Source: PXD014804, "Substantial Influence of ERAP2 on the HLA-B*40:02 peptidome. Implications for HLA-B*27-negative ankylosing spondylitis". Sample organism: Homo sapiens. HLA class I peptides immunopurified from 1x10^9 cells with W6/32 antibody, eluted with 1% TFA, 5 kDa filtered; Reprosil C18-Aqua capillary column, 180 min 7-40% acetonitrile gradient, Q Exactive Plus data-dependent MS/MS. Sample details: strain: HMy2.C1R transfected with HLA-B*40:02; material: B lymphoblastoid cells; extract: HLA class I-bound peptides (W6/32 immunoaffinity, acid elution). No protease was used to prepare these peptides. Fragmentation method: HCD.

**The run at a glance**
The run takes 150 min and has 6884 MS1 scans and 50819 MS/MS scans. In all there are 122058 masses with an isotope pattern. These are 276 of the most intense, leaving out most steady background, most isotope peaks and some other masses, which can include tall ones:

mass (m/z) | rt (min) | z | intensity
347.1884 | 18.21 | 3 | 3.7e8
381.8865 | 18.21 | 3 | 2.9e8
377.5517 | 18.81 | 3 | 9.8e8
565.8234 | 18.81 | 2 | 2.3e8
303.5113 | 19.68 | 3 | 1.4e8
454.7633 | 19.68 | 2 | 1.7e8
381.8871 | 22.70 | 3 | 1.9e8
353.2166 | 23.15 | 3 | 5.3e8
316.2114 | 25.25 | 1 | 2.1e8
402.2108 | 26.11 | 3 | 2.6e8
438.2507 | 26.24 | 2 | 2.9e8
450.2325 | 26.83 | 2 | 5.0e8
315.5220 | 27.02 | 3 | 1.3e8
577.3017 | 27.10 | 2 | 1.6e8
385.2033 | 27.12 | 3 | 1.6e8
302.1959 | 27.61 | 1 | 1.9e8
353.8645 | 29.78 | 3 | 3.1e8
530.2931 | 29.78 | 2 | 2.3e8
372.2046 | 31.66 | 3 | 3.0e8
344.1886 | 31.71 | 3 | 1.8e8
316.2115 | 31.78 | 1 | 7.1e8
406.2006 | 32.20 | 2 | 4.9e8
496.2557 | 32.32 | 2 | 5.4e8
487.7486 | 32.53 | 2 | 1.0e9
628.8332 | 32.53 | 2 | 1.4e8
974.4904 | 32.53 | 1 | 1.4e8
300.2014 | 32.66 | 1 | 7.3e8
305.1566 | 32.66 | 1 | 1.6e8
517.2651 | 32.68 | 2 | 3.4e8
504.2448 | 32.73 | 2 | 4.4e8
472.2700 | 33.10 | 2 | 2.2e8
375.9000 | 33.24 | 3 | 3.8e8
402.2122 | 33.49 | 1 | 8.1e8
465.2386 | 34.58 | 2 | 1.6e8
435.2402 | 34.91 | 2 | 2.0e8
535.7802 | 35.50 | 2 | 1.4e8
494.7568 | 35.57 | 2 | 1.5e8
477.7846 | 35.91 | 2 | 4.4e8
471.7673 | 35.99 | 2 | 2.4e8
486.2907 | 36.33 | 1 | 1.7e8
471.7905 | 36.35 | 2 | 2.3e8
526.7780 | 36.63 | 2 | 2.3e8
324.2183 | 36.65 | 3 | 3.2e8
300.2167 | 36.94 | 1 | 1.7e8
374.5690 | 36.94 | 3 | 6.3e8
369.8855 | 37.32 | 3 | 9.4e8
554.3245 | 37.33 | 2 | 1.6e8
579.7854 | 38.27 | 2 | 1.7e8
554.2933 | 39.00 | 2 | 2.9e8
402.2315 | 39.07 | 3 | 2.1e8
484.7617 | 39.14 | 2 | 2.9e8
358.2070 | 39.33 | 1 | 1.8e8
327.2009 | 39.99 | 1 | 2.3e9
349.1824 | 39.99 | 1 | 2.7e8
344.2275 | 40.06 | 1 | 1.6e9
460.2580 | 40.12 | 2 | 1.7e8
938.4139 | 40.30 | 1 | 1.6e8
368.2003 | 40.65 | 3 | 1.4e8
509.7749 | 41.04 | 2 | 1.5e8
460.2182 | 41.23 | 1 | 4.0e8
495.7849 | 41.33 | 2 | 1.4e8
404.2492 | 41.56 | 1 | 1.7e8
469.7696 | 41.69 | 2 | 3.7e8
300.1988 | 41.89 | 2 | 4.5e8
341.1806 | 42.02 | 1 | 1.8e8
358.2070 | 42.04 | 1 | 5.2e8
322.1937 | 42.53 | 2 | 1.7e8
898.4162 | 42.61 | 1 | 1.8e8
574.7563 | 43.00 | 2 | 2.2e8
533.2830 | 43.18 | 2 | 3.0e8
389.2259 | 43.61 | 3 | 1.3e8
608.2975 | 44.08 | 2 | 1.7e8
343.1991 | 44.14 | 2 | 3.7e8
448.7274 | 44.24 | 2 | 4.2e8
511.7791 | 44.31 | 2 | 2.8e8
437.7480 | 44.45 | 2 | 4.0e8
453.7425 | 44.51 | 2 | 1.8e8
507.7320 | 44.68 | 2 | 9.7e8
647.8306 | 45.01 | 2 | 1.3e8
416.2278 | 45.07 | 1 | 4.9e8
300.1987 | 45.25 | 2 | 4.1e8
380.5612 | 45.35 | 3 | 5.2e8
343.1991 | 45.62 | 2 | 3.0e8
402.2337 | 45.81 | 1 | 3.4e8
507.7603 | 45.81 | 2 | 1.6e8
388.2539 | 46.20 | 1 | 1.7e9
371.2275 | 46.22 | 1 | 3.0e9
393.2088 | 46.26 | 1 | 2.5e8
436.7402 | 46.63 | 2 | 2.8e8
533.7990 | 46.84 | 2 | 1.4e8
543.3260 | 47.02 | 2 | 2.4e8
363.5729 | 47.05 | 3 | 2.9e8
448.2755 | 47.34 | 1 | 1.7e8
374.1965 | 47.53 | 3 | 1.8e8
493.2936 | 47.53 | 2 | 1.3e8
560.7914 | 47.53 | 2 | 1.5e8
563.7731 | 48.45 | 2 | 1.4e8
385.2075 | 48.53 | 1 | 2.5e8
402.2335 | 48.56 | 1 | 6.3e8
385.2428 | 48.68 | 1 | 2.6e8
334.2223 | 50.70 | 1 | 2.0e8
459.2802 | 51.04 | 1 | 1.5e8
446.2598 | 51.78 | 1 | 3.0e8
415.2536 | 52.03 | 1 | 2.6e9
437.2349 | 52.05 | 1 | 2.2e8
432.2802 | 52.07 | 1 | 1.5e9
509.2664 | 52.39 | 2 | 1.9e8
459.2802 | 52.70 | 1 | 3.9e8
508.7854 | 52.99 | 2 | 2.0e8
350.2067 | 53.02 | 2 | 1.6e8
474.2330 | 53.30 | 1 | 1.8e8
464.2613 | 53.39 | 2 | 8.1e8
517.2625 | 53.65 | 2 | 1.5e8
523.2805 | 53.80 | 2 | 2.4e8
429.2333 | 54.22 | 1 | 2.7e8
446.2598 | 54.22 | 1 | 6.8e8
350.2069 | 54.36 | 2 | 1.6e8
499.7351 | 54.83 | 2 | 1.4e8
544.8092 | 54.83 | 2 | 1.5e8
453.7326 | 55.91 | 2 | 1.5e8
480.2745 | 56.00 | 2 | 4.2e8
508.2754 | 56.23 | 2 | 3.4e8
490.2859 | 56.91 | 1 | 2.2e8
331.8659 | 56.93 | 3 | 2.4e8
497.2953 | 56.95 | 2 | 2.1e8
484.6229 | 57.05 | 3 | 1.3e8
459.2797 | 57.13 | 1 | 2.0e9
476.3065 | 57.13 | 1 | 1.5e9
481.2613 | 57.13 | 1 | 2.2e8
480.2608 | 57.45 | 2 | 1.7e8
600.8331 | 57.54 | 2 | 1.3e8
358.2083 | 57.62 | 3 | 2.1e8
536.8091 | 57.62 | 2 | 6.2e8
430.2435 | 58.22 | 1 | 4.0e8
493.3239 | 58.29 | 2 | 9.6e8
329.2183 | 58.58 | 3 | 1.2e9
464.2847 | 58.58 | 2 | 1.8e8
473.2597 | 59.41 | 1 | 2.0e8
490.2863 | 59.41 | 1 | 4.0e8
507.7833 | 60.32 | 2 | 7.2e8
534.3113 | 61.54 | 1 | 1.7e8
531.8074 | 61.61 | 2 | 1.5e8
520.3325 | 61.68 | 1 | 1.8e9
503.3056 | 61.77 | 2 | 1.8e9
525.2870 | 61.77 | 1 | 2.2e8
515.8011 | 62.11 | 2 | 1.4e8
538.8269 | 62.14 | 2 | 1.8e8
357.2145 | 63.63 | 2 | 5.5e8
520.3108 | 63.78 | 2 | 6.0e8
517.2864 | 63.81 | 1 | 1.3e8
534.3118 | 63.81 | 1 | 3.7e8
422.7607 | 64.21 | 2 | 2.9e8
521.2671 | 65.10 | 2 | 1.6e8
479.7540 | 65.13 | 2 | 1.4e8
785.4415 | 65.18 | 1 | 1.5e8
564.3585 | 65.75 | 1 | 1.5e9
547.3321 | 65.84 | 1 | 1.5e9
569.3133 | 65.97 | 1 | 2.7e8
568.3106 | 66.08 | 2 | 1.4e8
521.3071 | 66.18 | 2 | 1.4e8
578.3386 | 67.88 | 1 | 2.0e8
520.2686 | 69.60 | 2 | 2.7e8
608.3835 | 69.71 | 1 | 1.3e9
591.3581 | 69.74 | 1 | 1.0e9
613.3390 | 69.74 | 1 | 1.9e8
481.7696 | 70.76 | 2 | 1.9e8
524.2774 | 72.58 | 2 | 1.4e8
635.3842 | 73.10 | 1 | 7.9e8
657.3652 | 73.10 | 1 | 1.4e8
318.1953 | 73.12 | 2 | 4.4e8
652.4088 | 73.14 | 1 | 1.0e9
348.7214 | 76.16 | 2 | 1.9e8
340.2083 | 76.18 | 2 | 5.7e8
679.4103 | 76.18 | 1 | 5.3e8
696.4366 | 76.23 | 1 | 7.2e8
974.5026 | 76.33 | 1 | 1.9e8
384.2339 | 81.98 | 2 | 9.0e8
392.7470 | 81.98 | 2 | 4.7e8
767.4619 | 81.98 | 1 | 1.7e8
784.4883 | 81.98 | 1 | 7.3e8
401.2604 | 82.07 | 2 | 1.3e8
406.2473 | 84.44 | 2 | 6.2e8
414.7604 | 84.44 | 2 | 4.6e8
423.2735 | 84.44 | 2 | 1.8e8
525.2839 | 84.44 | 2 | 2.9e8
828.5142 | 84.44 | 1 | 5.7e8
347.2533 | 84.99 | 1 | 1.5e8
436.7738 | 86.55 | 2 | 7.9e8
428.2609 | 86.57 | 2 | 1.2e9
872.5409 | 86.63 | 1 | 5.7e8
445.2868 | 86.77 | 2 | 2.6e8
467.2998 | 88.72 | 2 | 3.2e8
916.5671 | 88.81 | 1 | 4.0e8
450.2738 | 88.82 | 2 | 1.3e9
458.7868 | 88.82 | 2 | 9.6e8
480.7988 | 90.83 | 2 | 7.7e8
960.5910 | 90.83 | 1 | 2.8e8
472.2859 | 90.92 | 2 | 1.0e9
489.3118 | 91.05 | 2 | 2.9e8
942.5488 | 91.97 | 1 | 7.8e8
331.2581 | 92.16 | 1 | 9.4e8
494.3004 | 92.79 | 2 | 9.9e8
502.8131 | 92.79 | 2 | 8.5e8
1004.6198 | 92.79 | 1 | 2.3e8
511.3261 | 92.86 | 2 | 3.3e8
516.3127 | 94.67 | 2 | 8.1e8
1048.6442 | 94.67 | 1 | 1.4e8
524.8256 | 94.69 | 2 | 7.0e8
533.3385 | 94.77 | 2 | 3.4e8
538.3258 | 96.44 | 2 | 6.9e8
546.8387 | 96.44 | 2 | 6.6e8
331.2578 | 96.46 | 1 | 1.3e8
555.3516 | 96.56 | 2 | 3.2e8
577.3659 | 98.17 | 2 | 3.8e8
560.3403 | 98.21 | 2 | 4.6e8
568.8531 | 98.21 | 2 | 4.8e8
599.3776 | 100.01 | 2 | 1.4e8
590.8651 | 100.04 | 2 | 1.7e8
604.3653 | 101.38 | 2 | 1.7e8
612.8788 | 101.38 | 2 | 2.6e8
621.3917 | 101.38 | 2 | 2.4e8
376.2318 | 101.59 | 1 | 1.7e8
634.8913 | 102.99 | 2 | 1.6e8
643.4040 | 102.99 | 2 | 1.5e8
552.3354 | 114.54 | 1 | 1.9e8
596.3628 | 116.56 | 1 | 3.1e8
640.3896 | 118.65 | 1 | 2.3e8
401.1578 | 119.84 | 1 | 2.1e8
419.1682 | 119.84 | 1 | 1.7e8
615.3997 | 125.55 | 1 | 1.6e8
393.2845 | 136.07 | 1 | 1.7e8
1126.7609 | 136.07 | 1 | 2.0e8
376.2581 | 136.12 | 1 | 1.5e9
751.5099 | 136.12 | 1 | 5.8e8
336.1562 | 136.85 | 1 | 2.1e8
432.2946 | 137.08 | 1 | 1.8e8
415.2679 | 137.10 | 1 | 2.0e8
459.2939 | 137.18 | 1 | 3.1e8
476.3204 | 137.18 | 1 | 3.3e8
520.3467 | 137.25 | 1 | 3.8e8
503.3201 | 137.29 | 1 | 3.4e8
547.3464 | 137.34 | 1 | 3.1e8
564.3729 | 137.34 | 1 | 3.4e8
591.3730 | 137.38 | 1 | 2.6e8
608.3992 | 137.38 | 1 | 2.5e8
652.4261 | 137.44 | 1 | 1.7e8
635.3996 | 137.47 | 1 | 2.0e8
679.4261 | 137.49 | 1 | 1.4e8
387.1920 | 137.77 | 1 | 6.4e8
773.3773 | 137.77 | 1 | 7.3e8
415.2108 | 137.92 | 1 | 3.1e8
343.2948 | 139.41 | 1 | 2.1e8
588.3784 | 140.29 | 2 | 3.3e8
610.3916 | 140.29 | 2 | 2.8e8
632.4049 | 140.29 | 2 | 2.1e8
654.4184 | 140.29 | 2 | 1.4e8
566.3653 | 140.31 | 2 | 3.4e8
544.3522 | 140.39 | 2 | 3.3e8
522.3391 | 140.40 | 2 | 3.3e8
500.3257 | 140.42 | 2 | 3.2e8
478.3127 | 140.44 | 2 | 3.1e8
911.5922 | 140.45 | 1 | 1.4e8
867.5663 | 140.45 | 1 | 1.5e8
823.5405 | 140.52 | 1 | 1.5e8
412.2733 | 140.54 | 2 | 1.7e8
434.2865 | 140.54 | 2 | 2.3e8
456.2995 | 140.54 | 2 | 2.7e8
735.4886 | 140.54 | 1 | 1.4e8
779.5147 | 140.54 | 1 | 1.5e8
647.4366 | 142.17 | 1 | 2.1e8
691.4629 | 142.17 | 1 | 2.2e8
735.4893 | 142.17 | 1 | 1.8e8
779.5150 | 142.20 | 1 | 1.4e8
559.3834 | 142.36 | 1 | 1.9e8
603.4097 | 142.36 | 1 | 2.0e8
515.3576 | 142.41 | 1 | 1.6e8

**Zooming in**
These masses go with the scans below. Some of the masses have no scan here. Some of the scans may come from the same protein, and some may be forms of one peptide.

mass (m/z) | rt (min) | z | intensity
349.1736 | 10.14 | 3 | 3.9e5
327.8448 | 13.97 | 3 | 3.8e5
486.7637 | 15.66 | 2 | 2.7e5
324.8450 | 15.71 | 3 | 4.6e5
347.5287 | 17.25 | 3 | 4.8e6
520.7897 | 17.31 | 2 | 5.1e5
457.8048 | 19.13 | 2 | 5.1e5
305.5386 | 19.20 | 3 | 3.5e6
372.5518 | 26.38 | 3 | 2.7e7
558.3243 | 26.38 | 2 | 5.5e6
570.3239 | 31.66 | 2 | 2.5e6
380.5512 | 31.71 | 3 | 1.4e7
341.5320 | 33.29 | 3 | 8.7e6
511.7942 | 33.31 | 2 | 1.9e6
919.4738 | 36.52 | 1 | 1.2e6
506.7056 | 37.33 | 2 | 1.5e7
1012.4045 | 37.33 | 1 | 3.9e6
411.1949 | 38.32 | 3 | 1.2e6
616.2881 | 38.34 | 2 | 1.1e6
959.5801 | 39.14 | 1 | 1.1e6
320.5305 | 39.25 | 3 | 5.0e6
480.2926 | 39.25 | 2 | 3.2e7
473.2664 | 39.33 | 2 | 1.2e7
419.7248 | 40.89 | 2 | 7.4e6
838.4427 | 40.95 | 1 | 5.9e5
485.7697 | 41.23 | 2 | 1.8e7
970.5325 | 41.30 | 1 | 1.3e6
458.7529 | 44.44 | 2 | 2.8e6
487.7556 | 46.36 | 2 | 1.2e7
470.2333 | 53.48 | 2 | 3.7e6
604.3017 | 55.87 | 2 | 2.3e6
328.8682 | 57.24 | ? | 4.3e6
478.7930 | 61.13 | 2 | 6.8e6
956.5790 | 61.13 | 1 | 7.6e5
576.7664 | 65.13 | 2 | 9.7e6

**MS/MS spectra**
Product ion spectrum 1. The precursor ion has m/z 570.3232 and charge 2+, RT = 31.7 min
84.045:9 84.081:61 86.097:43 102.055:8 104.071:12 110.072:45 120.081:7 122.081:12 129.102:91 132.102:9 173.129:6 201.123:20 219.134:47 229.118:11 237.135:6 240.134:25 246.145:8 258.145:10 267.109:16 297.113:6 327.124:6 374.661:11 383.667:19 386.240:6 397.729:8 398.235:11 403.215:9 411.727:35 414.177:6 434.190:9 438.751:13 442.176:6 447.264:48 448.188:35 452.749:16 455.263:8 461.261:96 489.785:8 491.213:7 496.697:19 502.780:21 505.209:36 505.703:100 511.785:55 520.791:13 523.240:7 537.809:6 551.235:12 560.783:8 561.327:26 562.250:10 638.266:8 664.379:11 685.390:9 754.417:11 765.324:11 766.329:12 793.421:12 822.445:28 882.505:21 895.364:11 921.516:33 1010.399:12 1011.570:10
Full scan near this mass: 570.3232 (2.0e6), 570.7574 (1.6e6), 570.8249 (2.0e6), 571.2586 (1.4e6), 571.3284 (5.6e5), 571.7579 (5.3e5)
Fragment assignments:
461.26,b8++
84.08,immonium K-NH3
511.79,b9++
219.13,y2
110.07,immonium H
86.10,immonium L/I
411.73,b7++
921.52,b8
822.45,b7
240.13,b2-H2O
882.51,y8
502.78,b9-H2O++
201.12,y2-H2O
452.75,b8-NH3++
754.42,y7
258.15,b2
403.22,b7-NH3++
685.39,b6
84.05,immonium E-H2O
102.06,immonium E
455.26,y4
237.14,internal-HV
386.24,b3
Rank 1: KEKGLEHVTV
Confidence: 99%
Source protein: Transcription and mRNA export factor ENY2 (ENY2, Q9NPA8)
Another precursor seems to contribute: HEFHSQENL/2 at m/z 570.76, with y1 132.10, y2 246.15, b2 267.11, b3 414.18, b4 551.24, b5 638.27, b6 766.33, b7 895.36

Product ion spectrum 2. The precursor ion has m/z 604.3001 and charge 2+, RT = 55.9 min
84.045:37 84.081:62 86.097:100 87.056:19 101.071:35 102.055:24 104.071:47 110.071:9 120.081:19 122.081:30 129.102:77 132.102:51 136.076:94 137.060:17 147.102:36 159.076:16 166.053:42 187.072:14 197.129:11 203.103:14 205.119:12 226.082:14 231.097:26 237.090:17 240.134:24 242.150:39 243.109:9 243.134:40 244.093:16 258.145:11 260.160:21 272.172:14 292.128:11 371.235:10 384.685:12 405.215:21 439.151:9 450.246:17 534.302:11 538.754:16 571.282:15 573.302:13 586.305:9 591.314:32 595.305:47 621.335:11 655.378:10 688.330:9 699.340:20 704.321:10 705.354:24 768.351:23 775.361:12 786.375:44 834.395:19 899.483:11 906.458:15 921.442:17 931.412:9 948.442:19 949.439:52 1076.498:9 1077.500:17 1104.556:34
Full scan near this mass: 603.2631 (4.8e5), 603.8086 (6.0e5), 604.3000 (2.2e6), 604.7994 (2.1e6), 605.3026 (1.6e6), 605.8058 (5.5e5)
Fragment assignments:
86.10,immonium L/I
84.08,immonium K-NH3
132.10,y1
243.13,y2-NH3
242.15,y2-H2O
84.05,immonium E-H2O
101.07,immonium Q
591.31,b5
240.13,b2-H2O
102.06,immonium E
705.35,b6
405.22,b3
260.16,y2
120.08,immonium F
834.40,b7
948.44,b8
87.06,immonium N
538.75,b9++
573.30,b5-H2O
258.15,b2
931.41,b8-NH3
688.33,b6-NH3
1076.50,b9
Rank 1: KEFSVNENQL
Confidence: 99%
Source protein: 1-phosphatidylinositol 4,5-bisphosphate phosphodiesterase gamma-2 (PLCG2, P16885)

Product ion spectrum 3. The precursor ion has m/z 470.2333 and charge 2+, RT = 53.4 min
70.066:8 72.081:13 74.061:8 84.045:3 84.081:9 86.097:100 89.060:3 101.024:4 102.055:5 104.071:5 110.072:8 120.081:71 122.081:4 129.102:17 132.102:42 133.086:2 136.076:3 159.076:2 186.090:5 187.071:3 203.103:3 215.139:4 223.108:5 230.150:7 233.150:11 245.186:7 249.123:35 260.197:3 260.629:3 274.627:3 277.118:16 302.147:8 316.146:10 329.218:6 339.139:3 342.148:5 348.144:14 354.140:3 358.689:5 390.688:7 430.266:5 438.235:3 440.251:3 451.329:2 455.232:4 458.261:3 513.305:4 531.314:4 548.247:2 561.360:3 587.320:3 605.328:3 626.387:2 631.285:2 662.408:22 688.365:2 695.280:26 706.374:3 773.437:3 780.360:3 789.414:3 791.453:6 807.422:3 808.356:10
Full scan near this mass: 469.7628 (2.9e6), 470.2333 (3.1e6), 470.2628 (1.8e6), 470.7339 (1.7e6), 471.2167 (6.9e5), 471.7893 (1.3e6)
Fragment assignments:
86.10,immonium L/I
132.10,y1
695.28,b6
348.14,b6++
110.07,immonium H
70.07,immonium P
245.19,y2
342.15,internal-PPM[Oxidation]
102.06,immonium E
455.23,internal-PPM[Oxidation]I
438.24,precursor-CH4SO++
339.14,b6-H2O++
354.14,b3
84.05,immonium E-H2O
274.63,b5++
631.29,b6-CH4SO
548.25,b5
Rank 1: SEHPPM[Oxidation]IL
Confidence: 95%
Source protein: WD repeat domain phosphoinositide-interacting protein 2 (WIPI2, Q9Y4P8)
Another precursor seems to contribute: FETKVTTL/2 at m/z 469.76, with y2 233.15, b2 277.12, y5 561.36, b5 605.33, y6 662.41, b6 706.37, y7 791.45, b7 807.42

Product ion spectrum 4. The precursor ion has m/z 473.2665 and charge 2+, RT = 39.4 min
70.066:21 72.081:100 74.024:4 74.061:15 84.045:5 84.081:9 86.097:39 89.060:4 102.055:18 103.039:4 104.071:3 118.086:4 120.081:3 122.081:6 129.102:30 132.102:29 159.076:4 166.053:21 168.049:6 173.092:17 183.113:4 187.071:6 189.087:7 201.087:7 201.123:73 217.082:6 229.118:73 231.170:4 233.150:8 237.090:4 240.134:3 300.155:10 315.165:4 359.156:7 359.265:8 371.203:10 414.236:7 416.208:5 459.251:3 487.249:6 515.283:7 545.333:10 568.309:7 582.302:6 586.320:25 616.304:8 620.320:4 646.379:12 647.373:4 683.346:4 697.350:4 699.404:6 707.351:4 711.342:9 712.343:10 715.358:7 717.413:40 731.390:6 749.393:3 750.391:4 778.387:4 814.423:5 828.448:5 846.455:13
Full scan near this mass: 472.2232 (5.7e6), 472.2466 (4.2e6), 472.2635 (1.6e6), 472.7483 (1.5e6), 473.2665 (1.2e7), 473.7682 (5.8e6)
Fragment assignments:
72.08,immonium V
201.12,a2
229.12,b2
717.41,y7
86.10,immonium L/I
132.10,y1
102.06,immonium E
173.09,internal-AT
74.06,immonium T
846.46,y8
646.38,y6
300.16,b3
545.33,y5
84.08,immonium K-NH3
359.27,y3
359.16,internal-EATG
414.24,internal-GEKV
715.36,b7
201.09,internal-EA
699.40,y7-H2O
187.07,internal-GE
814.42,b8
828.45,y8-H2O
84.05,immonium E-H2O
159.08,internal-TG
315.17,internal-GEK
697.35,b7-H2O
231.17,y2
Rank 1: VEATGEKVL
Confidence: 99%
Source protein: Protein UXT (UXT, Q9UBK9)

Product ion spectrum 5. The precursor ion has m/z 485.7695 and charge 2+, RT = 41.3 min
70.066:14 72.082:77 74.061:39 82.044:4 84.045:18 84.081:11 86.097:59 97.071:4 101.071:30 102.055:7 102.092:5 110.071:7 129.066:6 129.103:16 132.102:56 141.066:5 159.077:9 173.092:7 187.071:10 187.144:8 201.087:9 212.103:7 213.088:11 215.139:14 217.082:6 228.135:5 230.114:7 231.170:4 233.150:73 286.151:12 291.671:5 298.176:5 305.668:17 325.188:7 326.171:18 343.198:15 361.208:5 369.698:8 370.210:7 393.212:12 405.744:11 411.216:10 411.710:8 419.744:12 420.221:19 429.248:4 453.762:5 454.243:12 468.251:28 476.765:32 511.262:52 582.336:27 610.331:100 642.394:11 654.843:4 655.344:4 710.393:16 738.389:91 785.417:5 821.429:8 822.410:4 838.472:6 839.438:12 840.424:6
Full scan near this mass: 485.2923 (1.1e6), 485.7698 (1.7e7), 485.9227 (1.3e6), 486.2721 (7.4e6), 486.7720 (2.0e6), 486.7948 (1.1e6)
Fragment assignments:
610.33,b6
738.39,b7
72.08,immonium V
233.15,y2
86.10,immonium L/I
132.10,y1
511.26,b5
74.06,immonium T
476.77,precursor-H2O++
101.07,immonium Q
582.34,a6
420.22,b8++
84.05,immonium E-H2O
305.67,b6++
710.39,a7
343.20,y3-H2O
70.07,immonium P
215.14,y2-H2O
839.44,b8
454.24,b4
286.15,b2
411.22,b8-H2O++
821.43,b8-H2O
369.70,b7++
411.71,b8-NH3++
212.10,internal-QT-H2O
325.19,internal-PAGV
102.06,immonium E
230.11,internal-QT
129.07,internal-AG
361.21,y3
228.14,internal-VQ
822.41,b8-NH3
Rank 1: REPAGVQTL
Confidence: 99%
Source protein: Transmembrane channel-like protein 8 (TMC8, Q8IU68)

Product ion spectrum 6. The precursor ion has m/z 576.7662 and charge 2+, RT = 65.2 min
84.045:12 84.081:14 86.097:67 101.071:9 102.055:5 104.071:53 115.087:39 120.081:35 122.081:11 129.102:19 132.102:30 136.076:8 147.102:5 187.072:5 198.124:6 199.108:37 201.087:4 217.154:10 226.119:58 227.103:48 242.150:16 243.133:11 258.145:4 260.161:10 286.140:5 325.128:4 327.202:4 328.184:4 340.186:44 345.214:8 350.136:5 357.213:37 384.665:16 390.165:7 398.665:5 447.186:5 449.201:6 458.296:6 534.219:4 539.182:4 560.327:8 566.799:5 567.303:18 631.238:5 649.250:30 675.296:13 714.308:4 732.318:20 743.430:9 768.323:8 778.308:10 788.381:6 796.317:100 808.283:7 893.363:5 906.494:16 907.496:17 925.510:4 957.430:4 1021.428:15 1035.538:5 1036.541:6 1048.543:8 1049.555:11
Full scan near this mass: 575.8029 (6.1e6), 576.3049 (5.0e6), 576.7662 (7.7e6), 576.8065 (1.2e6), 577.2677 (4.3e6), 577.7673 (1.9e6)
Fragment assignments:
796.32,b6
86.10,immonium L/I
226.12,internal-PQ
340.19,y3-NH3
357.21,y3
120.08,immonium F
132.10,y1
649.25,b5
732.32,b6-CH4SO
242.15,y2-H2O
1021.43,b8
84.08,immonium K-NH3
84.05,immonium E-H2O
243.13,y2-NH3
260.16,y2
778.31,b6-H2O
101.07,immonium Q
768.32,a6
198.12,internal-PQ-CO
447.19,b7++
102.06,immonium E
893.36,b7
398.67,b6++
631.24,b5-H2O
258.15,b2
534.22,b4
957.43,b8-CH4SO
325.13,b5++
539.18,internal-EM[Oxidation]DF
Rank 1: KEEM[Oxidation]DFPQL
Confidence: 99%
Source protein: Eukaryotic translation initiation factor 3 subunit D (EIF3D, O15371)

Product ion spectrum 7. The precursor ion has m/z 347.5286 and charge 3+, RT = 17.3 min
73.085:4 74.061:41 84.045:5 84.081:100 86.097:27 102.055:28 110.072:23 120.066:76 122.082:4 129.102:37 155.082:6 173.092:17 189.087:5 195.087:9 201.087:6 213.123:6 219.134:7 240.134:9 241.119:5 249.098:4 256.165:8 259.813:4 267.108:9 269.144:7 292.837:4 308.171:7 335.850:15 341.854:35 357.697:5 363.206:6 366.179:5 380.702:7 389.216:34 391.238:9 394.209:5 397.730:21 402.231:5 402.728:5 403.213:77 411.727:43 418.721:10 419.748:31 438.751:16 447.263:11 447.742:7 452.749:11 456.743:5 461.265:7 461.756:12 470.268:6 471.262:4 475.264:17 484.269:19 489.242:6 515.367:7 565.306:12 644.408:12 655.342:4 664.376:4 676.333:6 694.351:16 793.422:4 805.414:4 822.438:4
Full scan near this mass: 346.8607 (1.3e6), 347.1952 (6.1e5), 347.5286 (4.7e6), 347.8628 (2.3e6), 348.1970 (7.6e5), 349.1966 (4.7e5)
Against scan 1, the neutral mass is about 99.07 Da lighter. Recurring here: scan 1's b7, b7++ and b8++. Moved by the same mass: scan 1's y2 to 120.07 (y1 here), y7 to 655.34 (y6 here).
Fragment assignments:
84.08,immonium K-NH3
403.21,b7-NH3++
120.07,y1
411.73,b7++
74.06,immonium T
341.85,precursor-NH3+++
102.06,y1-H2O
86.10,immonium L/I
110.07,immonium H
452.75,b8-NH3++
240.13,b2-H2O
219.13,y2
461.27,b8++
447.74,y8-H2O++
456.74,y8++
241.12,b2-NH3
84.05,immonium E-H2O
366.18,internal-EHV
655.34,y6
822.44,b7
805.41,b7-NH3
Rank 1: KEKGLEHVT
Confidence: 99%
Source protein: Transcription and mRNA export factor ENY2 (ENY2, Q9NPA8)

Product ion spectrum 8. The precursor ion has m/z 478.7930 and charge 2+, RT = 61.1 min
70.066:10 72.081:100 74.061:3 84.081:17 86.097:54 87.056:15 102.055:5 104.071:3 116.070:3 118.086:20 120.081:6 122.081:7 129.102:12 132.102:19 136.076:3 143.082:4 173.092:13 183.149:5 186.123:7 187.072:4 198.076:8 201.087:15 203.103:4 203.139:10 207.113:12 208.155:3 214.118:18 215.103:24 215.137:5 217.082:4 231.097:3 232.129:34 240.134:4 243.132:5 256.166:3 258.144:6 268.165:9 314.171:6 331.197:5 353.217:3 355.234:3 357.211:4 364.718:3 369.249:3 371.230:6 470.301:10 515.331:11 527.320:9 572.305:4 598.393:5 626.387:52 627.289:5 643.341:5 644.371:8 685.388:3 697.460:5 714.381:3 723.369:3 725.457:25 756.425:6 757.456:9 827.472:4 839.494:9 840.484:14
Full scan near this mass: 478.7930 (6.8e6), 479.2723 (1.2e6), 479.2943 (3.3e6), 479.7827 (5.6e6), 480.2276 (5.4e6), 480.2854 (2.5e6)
Fragment assignments:
72.08,immonium V
86.10,immonium L/I
626.39,b6
232.13,y2
725.46,b7
215.10,y2-NH3
118.09,y1
214.12,y2-H2O
84.08,immonium K-NH3
87.06,immonium N
470.30,b4
527.32,b5
839.49,b8
371.23,b3
314.17,y3-NH3
258.14,b2
598.39,a6
697.46,a7
102.06,immonium E
331.20,y3
243.13,internal-EI
240.13,b2-H2O
256.17,internal-VGV
369.25,internal-IVGV
355.23,internal-VGVV
353.22,b3-H2O
Rank 1: KEIVGVVNV
Confidence: 99%
Source protein: Man(5)GlcNAc(2)-PP-dolichol translocation protein RFT1 (RFT1, Q96AA3)

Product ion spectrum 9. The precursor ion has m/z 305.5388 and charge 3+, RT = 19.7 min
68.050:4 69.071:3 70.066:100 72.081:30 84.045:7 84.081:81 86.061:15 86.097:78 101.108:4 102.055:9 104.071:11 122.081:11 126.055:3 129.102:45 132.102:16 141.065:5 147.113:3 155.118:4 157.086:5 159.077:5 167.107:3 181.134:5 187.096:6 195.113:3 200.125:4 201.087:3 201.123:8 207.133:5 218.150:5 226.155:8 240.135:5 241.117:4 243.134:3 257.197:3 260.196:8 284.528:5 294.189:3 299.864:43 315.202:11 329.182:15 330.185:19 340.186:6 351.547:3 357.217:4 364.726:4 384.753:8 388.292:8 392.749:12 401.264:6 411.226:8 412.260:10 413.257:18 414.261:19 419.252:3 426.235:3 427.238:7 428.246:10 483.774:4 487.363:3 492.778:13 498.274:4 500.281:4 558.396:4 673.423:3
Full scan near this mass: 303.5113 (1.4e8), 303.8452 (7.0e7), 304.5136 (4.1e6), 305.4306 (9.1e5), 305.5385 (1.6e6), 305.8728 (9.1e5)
Fragment assignments:
84.08,immonium K-NH3
86.10,immonium L/I
299.86,precursor-NH3+++
72.08,immonium V
132.10,y1
428.25,b4
102.06,immonium E
388.29,y3
384.75,y7-H2O++
260.20,y2
411.23,b4-NH3
84.05,immonium E-H2O
340.19,b3-NH3
240.14,b2-H2O
241.12,b2-NH3
101.11,a1
357.22,b3
558.40,y5
487.36,y4
Rank 1: KEVAVKKL
Confidence: 99%
Source protein: Mitogen-activated protein kinase kinase kinase 20 (MAP3K20, Q9NYL2)

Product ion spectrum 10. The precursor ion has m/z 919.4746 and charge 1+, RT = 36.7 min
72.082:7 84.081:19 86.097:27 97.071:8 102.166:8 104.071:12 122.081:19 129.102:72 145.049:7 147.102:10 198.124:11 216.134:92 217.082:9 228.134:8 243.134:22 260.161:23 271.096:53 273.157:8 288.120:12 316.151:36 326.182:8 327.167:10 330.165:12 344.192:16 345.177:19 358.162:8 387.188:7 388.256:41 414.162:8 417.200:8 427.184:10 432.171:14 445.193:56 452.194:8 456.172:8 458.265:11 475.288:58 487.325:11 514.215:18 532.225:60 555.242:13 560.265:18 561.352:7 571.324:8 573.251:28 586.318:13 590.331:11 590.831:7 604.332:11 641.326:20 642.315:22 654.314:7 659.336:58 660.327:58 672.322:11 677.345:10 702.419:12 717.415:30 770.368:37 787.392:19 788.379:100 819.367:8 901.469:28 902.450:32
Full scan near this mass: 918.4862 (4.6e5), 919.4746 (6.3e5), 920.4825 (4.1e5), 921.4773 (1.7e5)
Fragment assignments:
788.38,b7
216.13,internal-SK
532.23,b5
475.29,y4
660.33,b6
445.19,b4
388.26,y3
770.37,b7-H2O
316.15,b3
902.45,precursor-NH3
717.42,y6
901.47,precursor-H2O
86.10,immonium L/I
260.16,y2
243.13,internal-LE
642.32,b6-H2O
84.08,immonium K-NH3
345.18,internal-ESK
514.22,b5-H2O
344.19,internal-SKQ
586.32,y5-H2O
330.17,internal-LES
458.27,y4-NH3
604.33,y5
198.12,internal-SK-H2O
327.17,internal-ESK-H2O
427.18,b4-H2O
217.08,internal-ES
358.16,internal-DLE
326.18,internal-SKQ-H2O
417.20,a4
Rank 1: SDLESKQL
Confidence: 99%
Source protein: Choline kinase alpha (CHKA, P35790)

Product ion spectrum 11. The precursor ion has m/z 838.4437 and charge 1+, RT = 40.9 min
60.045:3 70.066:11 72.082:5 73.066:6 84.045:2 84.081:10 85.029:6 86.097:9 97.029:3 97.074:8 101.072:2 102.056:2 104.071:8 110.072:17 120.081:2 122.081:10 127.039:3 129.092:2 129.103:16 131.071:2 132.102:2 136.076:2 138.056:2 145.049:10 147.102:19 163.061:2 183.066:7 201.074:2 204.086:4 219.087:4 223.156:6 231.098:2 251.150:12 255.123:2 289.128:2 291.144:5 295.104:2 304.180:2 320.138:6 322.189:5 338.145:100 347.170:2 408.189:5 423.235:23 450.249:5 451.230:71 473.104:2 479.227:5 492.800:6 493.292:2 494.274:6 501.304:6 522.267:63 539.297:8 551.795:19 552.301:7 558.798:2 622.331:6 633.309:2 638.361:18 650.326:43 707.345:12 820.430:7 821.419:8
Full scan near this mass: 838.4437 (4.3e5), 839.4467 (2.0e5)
Fragment assignments:
338.15,b3
451.23,b4
522.27,b5
650.33,b6
423.24,a4
638.36,y6
110.07,immonium H
707.35,b7
251.15,internal-HI
86.10,immonium L/I
821.42,precursor-NH3
820.43,precursor-H2O
494.27,a5
223.16,internal-HI-CO
622.33,a6
501.30,y5
450.25,internal-HIAQ
322.19,internal-HIA
84.05,immonium E-H2O
101.07,immonium Q
102.06,immonium E
132.10,y1
Rank 1: AEHIAQGL
Confidence: 99%
Source protein: Tyrosine-protein kinase BTK (BTK, Q06187)

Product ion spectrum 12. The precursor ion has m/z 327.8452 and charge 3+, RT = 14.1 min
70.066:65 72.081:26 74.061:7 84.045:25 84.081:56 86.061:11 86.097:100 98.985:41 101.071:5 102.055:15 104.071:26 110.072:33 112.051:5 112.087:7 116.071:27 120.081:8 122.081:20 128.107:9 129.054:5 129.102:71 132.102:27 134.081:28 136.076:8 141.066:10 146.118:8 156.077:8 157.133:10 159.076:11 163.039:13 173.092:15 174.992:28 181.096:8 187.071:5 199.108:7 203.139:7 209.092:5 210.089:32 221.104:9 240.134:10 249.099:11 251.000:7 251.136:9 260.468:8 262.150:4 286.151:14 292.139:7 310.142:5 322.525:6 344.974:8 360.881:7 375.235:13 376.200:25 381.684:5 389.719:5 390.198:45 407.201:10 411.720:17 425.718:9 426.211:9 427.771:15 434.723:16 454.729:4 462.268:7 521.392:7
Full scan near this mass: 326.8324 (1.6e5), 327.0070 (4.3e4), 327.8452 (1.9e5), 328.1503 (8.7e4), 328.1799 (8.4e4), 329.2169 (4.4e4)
Fragment assignments:
86.10,immonium L/I
390.20,b6++
110.07,immonium H
132.10,y1
84.05,immonium E-H2O
102.06,immonium E
286.15,b2
425.72,b7++
112.09,immonium R-NH3
203.14,y2
381.68,b6-NH3++
Rank 1: REERAHAL
Confidence: 90%
Source protein: Epsin-1 (EPN1, Q9Y6I3)

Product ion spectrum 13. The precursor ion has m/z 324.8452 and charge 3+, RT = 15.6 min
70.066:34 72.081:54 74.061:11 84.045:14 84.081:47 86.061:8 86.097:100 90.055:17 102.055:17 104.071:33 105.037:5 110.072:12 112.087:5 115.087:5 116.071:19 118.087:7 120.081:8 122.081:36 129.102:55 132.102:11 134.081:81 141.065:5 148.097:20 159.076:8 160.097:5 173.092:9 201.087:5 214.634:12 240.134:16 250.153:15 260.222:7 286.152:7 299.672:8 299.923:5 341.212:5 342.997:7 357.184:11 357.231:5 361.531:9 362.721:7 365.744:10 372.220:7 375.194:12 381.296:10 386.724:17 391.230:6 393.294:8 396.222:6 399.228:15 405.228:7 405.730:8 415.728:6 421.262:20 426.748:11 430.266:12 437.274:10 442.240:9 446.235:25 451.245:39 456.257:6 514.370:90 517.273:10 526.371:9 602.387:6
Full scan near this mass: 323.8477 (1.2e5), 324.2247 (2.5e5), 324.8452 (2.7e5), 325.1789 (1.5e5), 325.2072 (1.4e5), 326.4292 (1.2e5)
Fragment assignments:
72.08,immonium V
451.25,y8++
446.24,y4
102.06,immonium E
386.72,y7++
90.06,y1
84.05,immonium E-H2O
375.19,y3
357.18,b3
517.27,y5
173.09,a2
442.24,b8++
299.67,b6++
456.26,b4
112.09,immonium R-NH3
201.09,b2
Rank 1: AERVAAERA
Confidence: 99%
Source protein: ATP-dependent DNA/RNA helicase DHX36 (DHX36, Q9H2U1)

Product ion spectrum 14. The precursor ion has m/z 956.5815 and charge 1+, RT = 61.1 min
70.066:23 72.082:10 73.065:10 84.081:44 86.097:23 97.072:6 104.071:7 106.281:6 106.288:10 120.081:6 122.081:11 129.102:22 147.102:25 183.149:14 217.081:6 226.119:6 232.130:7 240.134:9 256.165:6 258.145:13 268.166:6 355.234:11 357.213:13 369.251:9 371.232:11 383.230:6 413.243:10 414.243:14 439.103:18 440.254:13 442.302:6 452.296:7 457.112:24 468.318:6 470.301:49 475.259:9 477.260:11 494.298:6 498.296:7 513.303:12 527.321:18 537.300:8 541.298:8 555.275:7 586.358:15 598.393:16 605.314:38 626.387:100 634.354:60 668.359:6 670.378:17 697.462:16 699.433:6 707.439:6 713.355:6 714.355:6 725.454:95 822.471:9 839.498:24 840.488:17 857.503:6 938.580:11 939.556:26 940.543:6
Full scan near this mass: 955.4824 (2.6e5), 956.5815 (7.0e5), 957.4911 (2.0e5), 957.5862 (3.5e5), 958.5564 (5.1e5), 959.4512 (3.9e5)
The same neutral mass as scan 8, in a different charge state and at about the same time. Shared peaks include that scan's b2, b3, b4, b5, b6, b7, b8 and y2.
Fragment assignments:
626.39,b6
725.45,b7
470.30,b4
84.08,immonium K-NH3
939.56,precursor-NH3
839.50,b8
86.10,immonium L/I
527.32,b5
598.39,a6
697.46,a7
586.36,y6
258.15,b2
355.23,internal-VGVV
938.58,precursor-H2O
371.23,b3
413.24,y4-NH3
72.08,immonium V
822.47,b8-NH3
369.25,internal-IVGV
232.13,y2
442.30,a4
256.17,internal-VGV
707.44,b7-H2O
699.43,y7
Rank 1: KEIVGVVNV
Confidence: 99%
Source protein: Man(5)GlcNAc(2)-PP-dolichol translocation protein RFT1 (RFT1, Q96AA3)

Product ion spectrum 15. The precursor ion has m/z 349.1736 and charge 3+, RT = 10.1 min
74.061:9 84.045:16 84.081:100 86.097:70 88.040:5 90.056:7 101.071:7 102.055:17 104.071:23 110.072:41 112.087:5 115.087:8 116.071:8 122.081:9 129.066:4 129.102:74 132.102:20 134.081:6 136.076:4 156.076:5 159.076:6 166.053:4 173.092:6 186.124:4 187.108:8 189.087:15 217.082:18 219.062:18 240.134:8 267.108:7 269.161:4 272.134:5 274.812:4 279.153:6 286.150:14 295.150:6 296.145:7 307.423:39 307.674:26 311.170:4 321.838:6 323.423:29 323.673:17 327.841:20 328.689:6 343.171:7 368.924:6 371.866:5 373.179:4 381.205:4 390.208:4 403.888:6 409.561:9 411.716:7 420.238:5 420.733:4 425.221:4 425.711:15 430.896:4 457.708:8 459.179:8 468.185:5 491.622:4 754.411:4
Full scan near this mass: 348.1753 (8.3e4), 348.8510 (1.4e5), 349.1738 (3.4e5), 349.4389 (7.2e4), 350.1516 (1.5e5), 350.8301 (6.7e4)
Fragment assignments:
84.08,immonium K-NH3
86.10,immonium L/I
110.07,immonium H
132.10,y1
327.84,precursor-CH4SO+++
102.06,immonium E
84.05,immonium E-H2O
286.15,b2
457.71,b7++
343.17,precursor-H2O+++
112.09,immonium R-NH3
373.18,b3
269.16,y2
Rank 1: RESKM[Oxidation]EHL
Confidence: 85%
Not ruled out: something else (confidence 15%)
Source protein: Ribosomal RNA-processing protein 7 homolog A (RRP7A, Q9Y3A4) (or a close relative)

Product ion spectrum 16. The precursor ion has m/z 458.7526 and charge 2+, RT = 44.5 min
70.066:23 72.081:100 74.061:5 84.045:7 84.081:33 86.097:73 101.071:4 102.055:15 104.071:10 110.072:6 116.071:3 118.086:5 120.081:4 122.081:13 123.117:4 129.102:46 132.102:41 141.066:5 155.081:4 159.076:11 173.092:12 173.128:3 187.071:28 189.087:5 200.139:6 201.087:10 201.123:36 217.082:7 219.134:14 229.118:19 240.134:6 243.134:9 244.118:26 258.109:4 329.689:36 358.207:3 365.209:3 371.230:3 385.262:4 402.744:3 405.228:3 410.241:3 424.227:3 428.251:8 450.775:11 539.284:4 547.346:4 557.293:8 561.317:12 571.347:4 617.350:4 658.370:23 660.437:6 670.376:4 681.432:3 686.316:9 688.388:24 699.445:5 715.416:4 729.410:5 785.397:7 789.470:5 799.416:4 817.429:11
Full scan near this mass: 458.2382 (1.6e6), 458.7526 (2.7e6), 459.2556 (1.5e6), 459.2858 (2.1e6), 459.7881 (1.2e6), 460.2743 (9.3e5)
Fragment assignments:
72.08,immonium V
86.10,immonium L/I
132.10,y1
201.12,a2
84.08,immonium K-NH3
688.39,y6
229.12,b2
102.06,immonium E
173.09,internal-EA-CO
817.43,y7
201.09,internal-EA
243.13,y2-H2O
428.25,b4
785.40,b7
84.05,immonium E-H2O
200.14,internal-AK
799.42,y7-H2O
670.38,y6-H2O
617.35,y5
410.24,b4-H2O
Rank 1: VEAKVEEL
Confidence: 98%
Source protein: Protein HTATIP2 (HTATIP2, Q9BUP3)

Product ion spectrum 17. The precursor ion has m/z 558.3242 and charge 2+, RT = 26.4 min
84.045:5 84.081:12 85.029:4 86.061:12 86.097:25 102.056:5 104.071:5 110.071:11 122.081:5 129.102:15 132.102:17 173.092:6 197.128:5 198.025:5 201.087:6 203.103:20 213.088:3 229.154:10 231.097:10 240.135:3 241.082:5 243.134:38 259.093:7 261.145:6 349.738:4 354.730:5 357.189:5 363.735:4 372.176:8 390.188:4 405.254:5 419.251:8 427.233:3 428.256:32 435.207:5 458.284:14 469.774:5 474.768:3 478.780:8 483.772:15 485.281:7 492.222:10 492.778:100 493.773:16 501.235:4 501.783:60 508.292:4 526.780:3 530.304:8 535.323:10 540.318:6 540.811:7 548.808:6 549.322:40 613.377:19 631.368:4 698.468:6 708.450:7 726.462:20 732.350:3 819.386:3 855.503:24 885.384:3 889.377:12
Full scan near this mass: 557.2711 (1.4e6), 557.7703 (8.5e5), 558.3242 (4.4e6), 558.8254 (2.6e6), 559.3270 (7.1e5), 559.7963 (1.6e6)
Fragment assignments:
492.78,b8++
549.32,precursor-H2O++
243.13,y2-H2O
428.26,b7++
86.10,immonium L/I
855.50,b7
726.46,b6
613.38,b5
132.10,y1
483.77,b8-H2O++
458.28,y7++
84.08,immonium K-NH3
231.10,internal-EE-CO
372.18,y3-H2O
419.25,b7-H2O++
259.09,internal-EE
708.45,b6-H2O
485.28,b4
201.09,b2
173.09,a2
261.15,y2
698.47,a6
357.19,b3
241.08,internal-EE-H2O
102.06,immonium E
354.73,b6-H2O++
84.05,immonium E-H2O
363.74,b6++
631.37,y5
390.19,y3
Rank 1: AERKKIEEL
Confidence: 99%
Source protein: Pre-mRNA-splicing factor CWC25 homolog (CWC25, Q9NXE8)

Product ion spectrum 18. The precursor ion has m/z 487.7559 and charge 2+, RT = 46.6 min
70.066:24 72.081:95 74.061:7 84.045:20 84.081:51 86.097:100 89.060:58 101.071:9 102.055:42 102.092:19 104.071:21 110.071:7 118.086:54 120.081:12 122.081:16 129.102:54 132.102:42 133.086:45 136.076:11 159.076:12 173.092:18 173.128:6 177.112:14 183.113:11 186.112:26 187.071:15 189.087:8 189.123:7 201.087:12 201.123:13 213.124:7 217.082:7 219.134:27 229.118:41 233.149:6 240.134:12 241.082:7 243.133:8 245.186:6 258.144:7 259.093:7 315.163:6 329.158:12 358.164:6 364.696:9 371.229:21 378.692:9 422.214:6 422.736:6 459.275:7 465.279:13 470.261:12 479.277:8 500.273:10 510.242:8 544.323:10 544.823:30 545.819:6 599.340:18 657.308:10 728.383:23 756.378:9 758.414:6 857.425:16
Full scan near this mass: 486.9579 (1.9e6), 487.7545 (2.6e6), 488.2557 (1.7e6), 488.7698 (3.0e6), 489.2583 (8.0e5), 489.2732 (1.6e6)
Fragment assignments:
86.10,immonium L/I
72.08,immonium V
118.09,y1
84.08,immonium K-NH3
102.06,immonium E
229.12,y2-H2O
728.38,b6
371.23,b3
84.05,immonium E-H2O
599.34,b5
857.43,b7
240.13,b2-H2O
500.27,b4
364.70,b6++
258.14,b2
358.16,y3-H2O
Rank 1: KEIEVEEV
Confidence: 99%
Source protein: Mitogen-activated protein kinase kinase kinase 7 (MAP3K7, O43318)

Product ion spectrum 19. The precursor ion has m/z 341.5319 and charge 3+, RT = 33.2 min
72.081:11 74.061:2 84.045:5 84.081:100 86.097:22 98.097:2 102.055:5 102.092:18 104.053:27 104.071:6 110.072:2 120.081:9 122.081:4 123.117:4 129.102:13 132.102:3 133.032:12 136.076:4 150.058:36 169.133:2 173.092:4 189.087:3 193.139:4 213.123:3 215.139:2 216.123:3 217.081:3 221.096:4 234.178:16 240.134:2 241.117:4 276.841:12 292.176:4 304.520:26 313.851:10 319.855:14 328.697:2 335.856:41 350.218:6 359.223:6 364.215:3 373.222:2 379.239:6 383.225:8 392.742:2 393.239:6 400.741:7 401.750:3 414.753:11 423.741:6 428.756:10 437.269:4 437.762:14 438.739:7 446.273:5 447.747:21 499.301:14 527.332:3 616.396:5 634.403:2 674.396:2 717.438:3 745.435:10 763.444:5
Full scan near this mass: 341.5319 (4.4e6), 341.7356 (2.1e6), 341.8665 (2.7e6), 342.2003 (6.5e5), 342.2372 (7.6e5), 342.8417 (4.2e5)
Fragment assignments:
84.08,immonium K-NH3
335.86,precursor-NH3+++
150.06,y1
104.05,immonium M
86.10,immonium L/I
447.75,y7++
428.76,b7-NH3++
120.08,immonium F
383.23,y6++
438.74,y7-H2O++
393.24,b6-NH3++
102.06,immonium E
84.05,immonium E-H2O
221.10,y2
241.12,b2-NH3
437.27,b7++
527.33,b4
401.75,b6++
240.13,b2-H2O
392.74,b6-H2O++
Rank 1: KEIRKFAM
Confidence: 99%
Source protein: Large ribosomal subunit protein eL31 (RPL31, P62899)

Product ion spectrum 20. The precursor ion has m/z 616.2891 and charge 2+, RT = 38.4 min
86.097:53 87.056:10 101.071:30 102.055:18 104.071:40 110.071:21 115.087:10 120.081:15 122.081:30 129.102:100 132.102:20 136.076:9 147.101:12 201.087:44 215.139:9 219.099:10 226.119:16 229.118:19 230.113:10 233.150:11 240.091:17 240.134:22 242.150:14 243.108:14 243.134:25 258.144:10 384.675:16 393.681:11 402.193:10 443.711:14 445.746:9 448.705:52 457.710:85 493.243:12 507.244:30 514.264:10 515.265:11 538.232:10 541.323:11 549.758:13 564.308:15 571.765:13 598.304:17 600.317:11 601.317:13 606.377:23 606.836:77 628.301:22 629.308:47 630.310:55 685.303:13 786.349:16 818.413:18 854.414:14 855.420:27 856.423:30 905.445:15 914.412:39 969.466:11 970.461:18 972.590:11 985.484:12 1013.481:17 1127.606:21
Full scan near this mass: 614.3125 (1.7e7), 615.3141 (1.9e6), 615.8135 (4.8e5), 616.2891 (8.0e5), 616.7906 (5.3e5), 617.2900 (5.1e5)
Fragment assignments:
457.71,b7++
448.71,b7-H2O++
201.09,y2-H2O
914.41,b7
101.07,immonium Q
507.24,b8++
110.07,immonium H
102.06,immonium E
1013.48,b8
384.68,b6-H2O++
786.35,b6
120.08,immonium F
685.30,b5
571.77,b9++
985.48,a8
393.68,b6++
538.23,b4
219.10,y2
Rank 1: REHDFTQVEA
Confidence: 99%
Source protein: NLR family CARD domain-containing protein 3 (NLRC3, Q7RTR2)

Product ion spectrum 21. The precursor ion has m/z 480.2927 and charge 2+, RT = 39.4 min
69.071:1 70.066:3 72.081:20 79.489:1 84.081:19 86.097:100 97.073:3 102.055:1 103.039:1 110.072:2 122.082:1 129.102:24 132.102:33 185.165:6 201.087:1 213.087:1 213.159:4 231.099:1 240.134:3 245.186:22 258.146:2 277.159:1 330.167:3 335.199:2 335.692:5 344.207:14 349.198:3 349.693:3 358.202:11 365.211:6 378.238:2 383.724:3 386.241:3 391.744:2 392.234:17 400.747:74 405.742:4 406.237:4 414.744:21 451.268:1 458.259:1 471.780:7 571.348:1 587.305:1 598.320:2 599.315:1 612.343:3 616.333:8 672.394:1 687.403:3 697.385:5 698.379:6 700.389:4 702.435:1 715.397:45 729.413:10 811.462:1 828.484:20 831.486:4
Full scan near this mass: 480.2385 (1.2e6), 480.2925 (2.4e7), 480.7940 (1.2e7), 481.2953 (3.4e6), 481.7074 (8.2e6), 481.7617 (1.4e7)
Fragment assignments:
86.10,immonium L/I
715.40,b6
132.10,y1
245.19,y2
414.74,b7++
828.48,b7
72.08,immonium V
84.08,immonium K-NH3
358.20,b6++
616.33,b5
471.78,precursor-NH3++
185.17,internal-VI-CO
698.38,b6-NH3
697.39,b6-H2O
213.16,internal-VI
406.24,b7-NH3++
405.74,b7-H2O++
831.49,y7
330.17,internal-TEV
349.69,b6-NH3++
349.20,b6-H2O++
386.24,b3
240.13,b2-H2O
687.40,a6
598.32,b5-H2O
258.15,b2
811.46,b7-NH3
102.06,immonium E
458.26,internal-KTEV
231.10,internal-TE
213.09,internal-TE-H2O
702.44,y6
Rank 1: KEKTEVIL
Confidence: 95%
Source protein: THO complex subunit 2 (THOC2, Q8NI27)

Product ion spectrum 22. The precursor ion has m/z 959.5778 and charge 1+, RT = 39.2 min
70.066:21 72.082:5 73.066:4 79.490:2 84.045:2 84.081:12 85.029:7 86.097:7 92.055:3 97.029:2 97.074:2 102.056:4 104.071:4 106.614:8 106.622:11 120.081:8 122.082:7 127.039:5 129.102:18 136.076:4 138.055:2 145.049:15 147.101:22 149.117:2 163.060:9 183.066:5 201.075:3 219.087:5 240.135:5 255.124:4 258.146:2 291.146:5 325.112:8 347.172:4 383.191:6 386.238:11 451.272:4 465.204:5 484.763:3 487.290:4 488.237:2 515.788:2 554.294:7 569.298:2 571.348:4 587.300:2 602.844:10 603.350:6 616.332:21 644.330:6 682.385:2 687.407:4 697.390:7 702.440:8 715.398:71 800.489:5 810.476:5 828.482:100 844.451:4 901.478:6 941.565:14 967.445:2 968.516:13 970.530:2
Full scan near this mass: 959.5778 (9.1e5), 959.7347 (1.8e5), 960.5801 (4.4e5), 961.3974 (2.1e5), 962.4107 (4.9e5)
The same neutral mass as scan 21, in a different charge state and at about the same time. Shared peaks include scan 21's b2, b3, b5, b6, b7 and y6.
Fragment assignments:
828.48,b7
715.40,b6
616.33,b5
941.57,precursor-H2O
84.08,immonium K-NH3
386.24,b3
702.44,y6
86.10,immonium L/I
697.39,b6-H2O
800.49,a7
72.08,immonium V
810.48,b7-H2O
102.06,immonium E
687.41,a6
487.29,b4
258.15,b2
84.05,immonium E-H2O
488.24,internal-EKTE
Rank 1: KEKTEVIL
Confidence: 99%
Source protein: THO complex subunit 2 (THOC2, Q8NI27)

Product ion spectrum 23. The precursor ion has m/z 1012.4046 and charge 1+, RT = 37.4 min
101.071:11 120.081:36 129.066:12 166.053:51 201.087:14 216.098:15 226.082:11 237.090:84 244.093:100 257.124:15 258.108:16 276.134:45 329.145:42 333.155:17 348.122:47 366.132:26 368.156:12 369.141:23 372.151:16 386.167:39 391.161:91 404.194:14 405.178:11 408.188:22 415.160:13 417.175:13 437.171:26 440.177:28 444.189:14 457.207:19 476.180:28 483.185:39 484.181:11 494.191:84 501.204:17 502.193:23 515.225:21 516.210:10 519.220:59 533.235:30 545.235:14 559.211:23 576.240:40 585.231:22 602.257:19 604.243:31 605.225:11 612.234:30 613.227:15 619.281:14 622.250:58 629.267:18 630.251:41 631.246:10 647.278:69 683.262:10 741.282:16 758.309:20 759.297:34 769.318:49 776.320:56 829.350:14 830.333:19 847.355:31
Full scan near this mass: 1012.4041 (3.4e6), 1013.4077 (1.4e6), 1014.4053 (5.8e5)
Fragment assignments:
244.09,b2
391.16,b3
494.19,y5
237.09,y2
647.28,b6
519.22,b4
622.25,y6
776.32,b7
166.05,y1
769.32,y7
348.12,y3-H2O
276.13,internal-FQ
329.15,internal-GAEA
630.25,b6-NH3
576.24,b5
386.17,internal-QGAE
120.08,immonium F
759.30,b7-NH3
847.36,b8
604.24,y6-H2O
476.18,y5-H2O
437.17,y4
366.13,y3
559.21,b5-NH3
502.19,b4-NH3
758.31,b7-H2O
830.33,b8-NH3
629.27,b6-H2O
333.16,internal-FQG
501.20,b4-H2O
258.11,internal-GAE
257.12,internal-QGA
216.10,a2
201.09,internal-AE
404.19,internal-FQGA
619.28,a6
829.35,b8-H2O
129.07,internal-GA
101.07,immonium Q
405.18,internal-EFQ
605.23,y6-NH3
Rank 1: NEFQGAEAM[Oxidation]
Confidence: 99%
Source protein: Choline kinase alpha (CHKA, P35790)

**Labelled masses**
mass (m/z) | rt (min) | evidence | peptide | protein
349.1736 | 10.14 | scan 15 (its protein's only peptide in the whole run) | RESKM[Oxidation]EHL | RRP7A (or a close relative) (rests on one peptide)
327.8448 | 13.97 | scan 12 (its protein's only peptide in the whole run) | REERAHAL | EPN1 (rests on one peptide)
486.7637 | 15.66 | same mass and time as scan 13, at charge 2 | AERVAAERA | DHX36
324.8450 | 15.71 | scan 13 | AERVAAERA | DHX36
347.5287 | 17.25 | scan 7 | KEKGLEHVT | ENY2
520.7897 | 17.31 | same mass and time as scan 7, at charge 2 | KEKGLEHVT | ENY2
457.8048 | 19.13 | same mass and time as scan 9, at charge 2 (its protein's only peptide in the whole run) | KEVAVKKL | MAP3K20 (rests on one peptide)
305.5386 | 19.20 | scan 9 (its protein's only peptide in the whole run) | KEVAVKKL | MAP3K20 (rests on one peptide)
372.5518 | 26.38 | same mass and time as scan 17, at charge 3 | AERKKIEEL | CWC25
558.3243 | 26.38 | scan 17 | AERKKIEEL | CWC25
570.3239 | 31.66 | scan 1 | KEKGLEHVTV | ENY2
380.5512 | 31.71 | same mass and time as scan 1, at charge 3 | KEKGLEHVTV | ENY2
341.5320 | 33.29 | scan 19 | KEIRKFAM | RPL31
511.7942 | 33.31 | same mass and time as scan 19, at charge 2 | KEIRKFAM | RPL31
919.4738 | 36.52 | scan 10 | SDLESKQL | CHKA
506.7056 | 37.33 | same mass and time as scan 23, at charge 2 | NEFQGAEAM[Oxidation] | CHKA
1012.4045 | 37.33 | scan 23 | NEFQGAEAM[Oxidation] | CHKA
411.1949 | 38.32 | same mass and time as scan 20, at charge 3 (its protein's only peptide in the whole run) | REHDFTQVEA | NLRC3 (rests on one peptide)
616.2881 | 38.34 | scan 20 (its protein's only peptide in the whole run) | REHDFTQVEA | NLRC3 (rests on one peptide)
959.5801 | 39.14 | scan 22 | KEKTEVIL | THOC2
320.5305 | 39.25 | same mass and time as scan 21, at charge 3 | KEKTEVIL | THOC2
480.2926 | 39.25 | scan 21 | KEKTEVIL | THOC2
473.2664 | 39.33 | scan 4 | VEATGEKVL | UXT
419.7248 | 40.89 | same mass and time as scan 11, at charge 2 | AEHIAQGL | BTK
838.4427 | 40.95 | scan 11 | AEHIAQGL | BTK
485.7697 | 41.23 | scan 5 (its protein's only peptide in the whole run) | REPAGVQTL | TMC8 (rests on one peptide)
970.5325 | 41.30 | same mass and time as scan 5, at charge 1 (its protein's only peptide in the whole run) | REPAGVQTL | TMC8 (rests on one peptide)
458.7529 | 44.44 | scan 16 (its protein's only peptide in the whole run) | VEAKVEEL | HTATIP2 (rests on one peptide)
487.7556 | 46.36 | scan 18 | KEIEVEEV | MAP3K7
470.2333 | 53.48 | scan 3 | SEHPPM[Oxidation]IL | WIPI2
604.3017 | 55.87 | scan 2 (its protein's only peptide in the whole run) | KEFSVNENQL | PLCG2 (rests on one peptide)
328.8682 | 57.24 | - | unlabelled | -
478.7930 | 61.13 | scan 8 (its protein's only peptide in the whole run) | KEIVGVVNV | RFT1 (rests on one peptide)
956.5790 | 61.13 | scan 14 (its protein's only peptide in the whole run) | KEIVGVVNV | RFT1 (rests on one peptide)
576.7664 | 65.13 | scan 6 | KEEM[Oxidation]DFPQL | EIF3D

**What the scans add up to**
- Scans 1 and 7: 2 peptides of Transcription and mRNA export factor ENY2 (ENY2, Q9NPA8). These scans cover residues 55-64 of its 101 residues.
- Scans 10 and 23: 2 peptides of Choline kinase alpha (CHKA, P35790). These scans cover residues 41-48 and 169-177 of its 457 residues.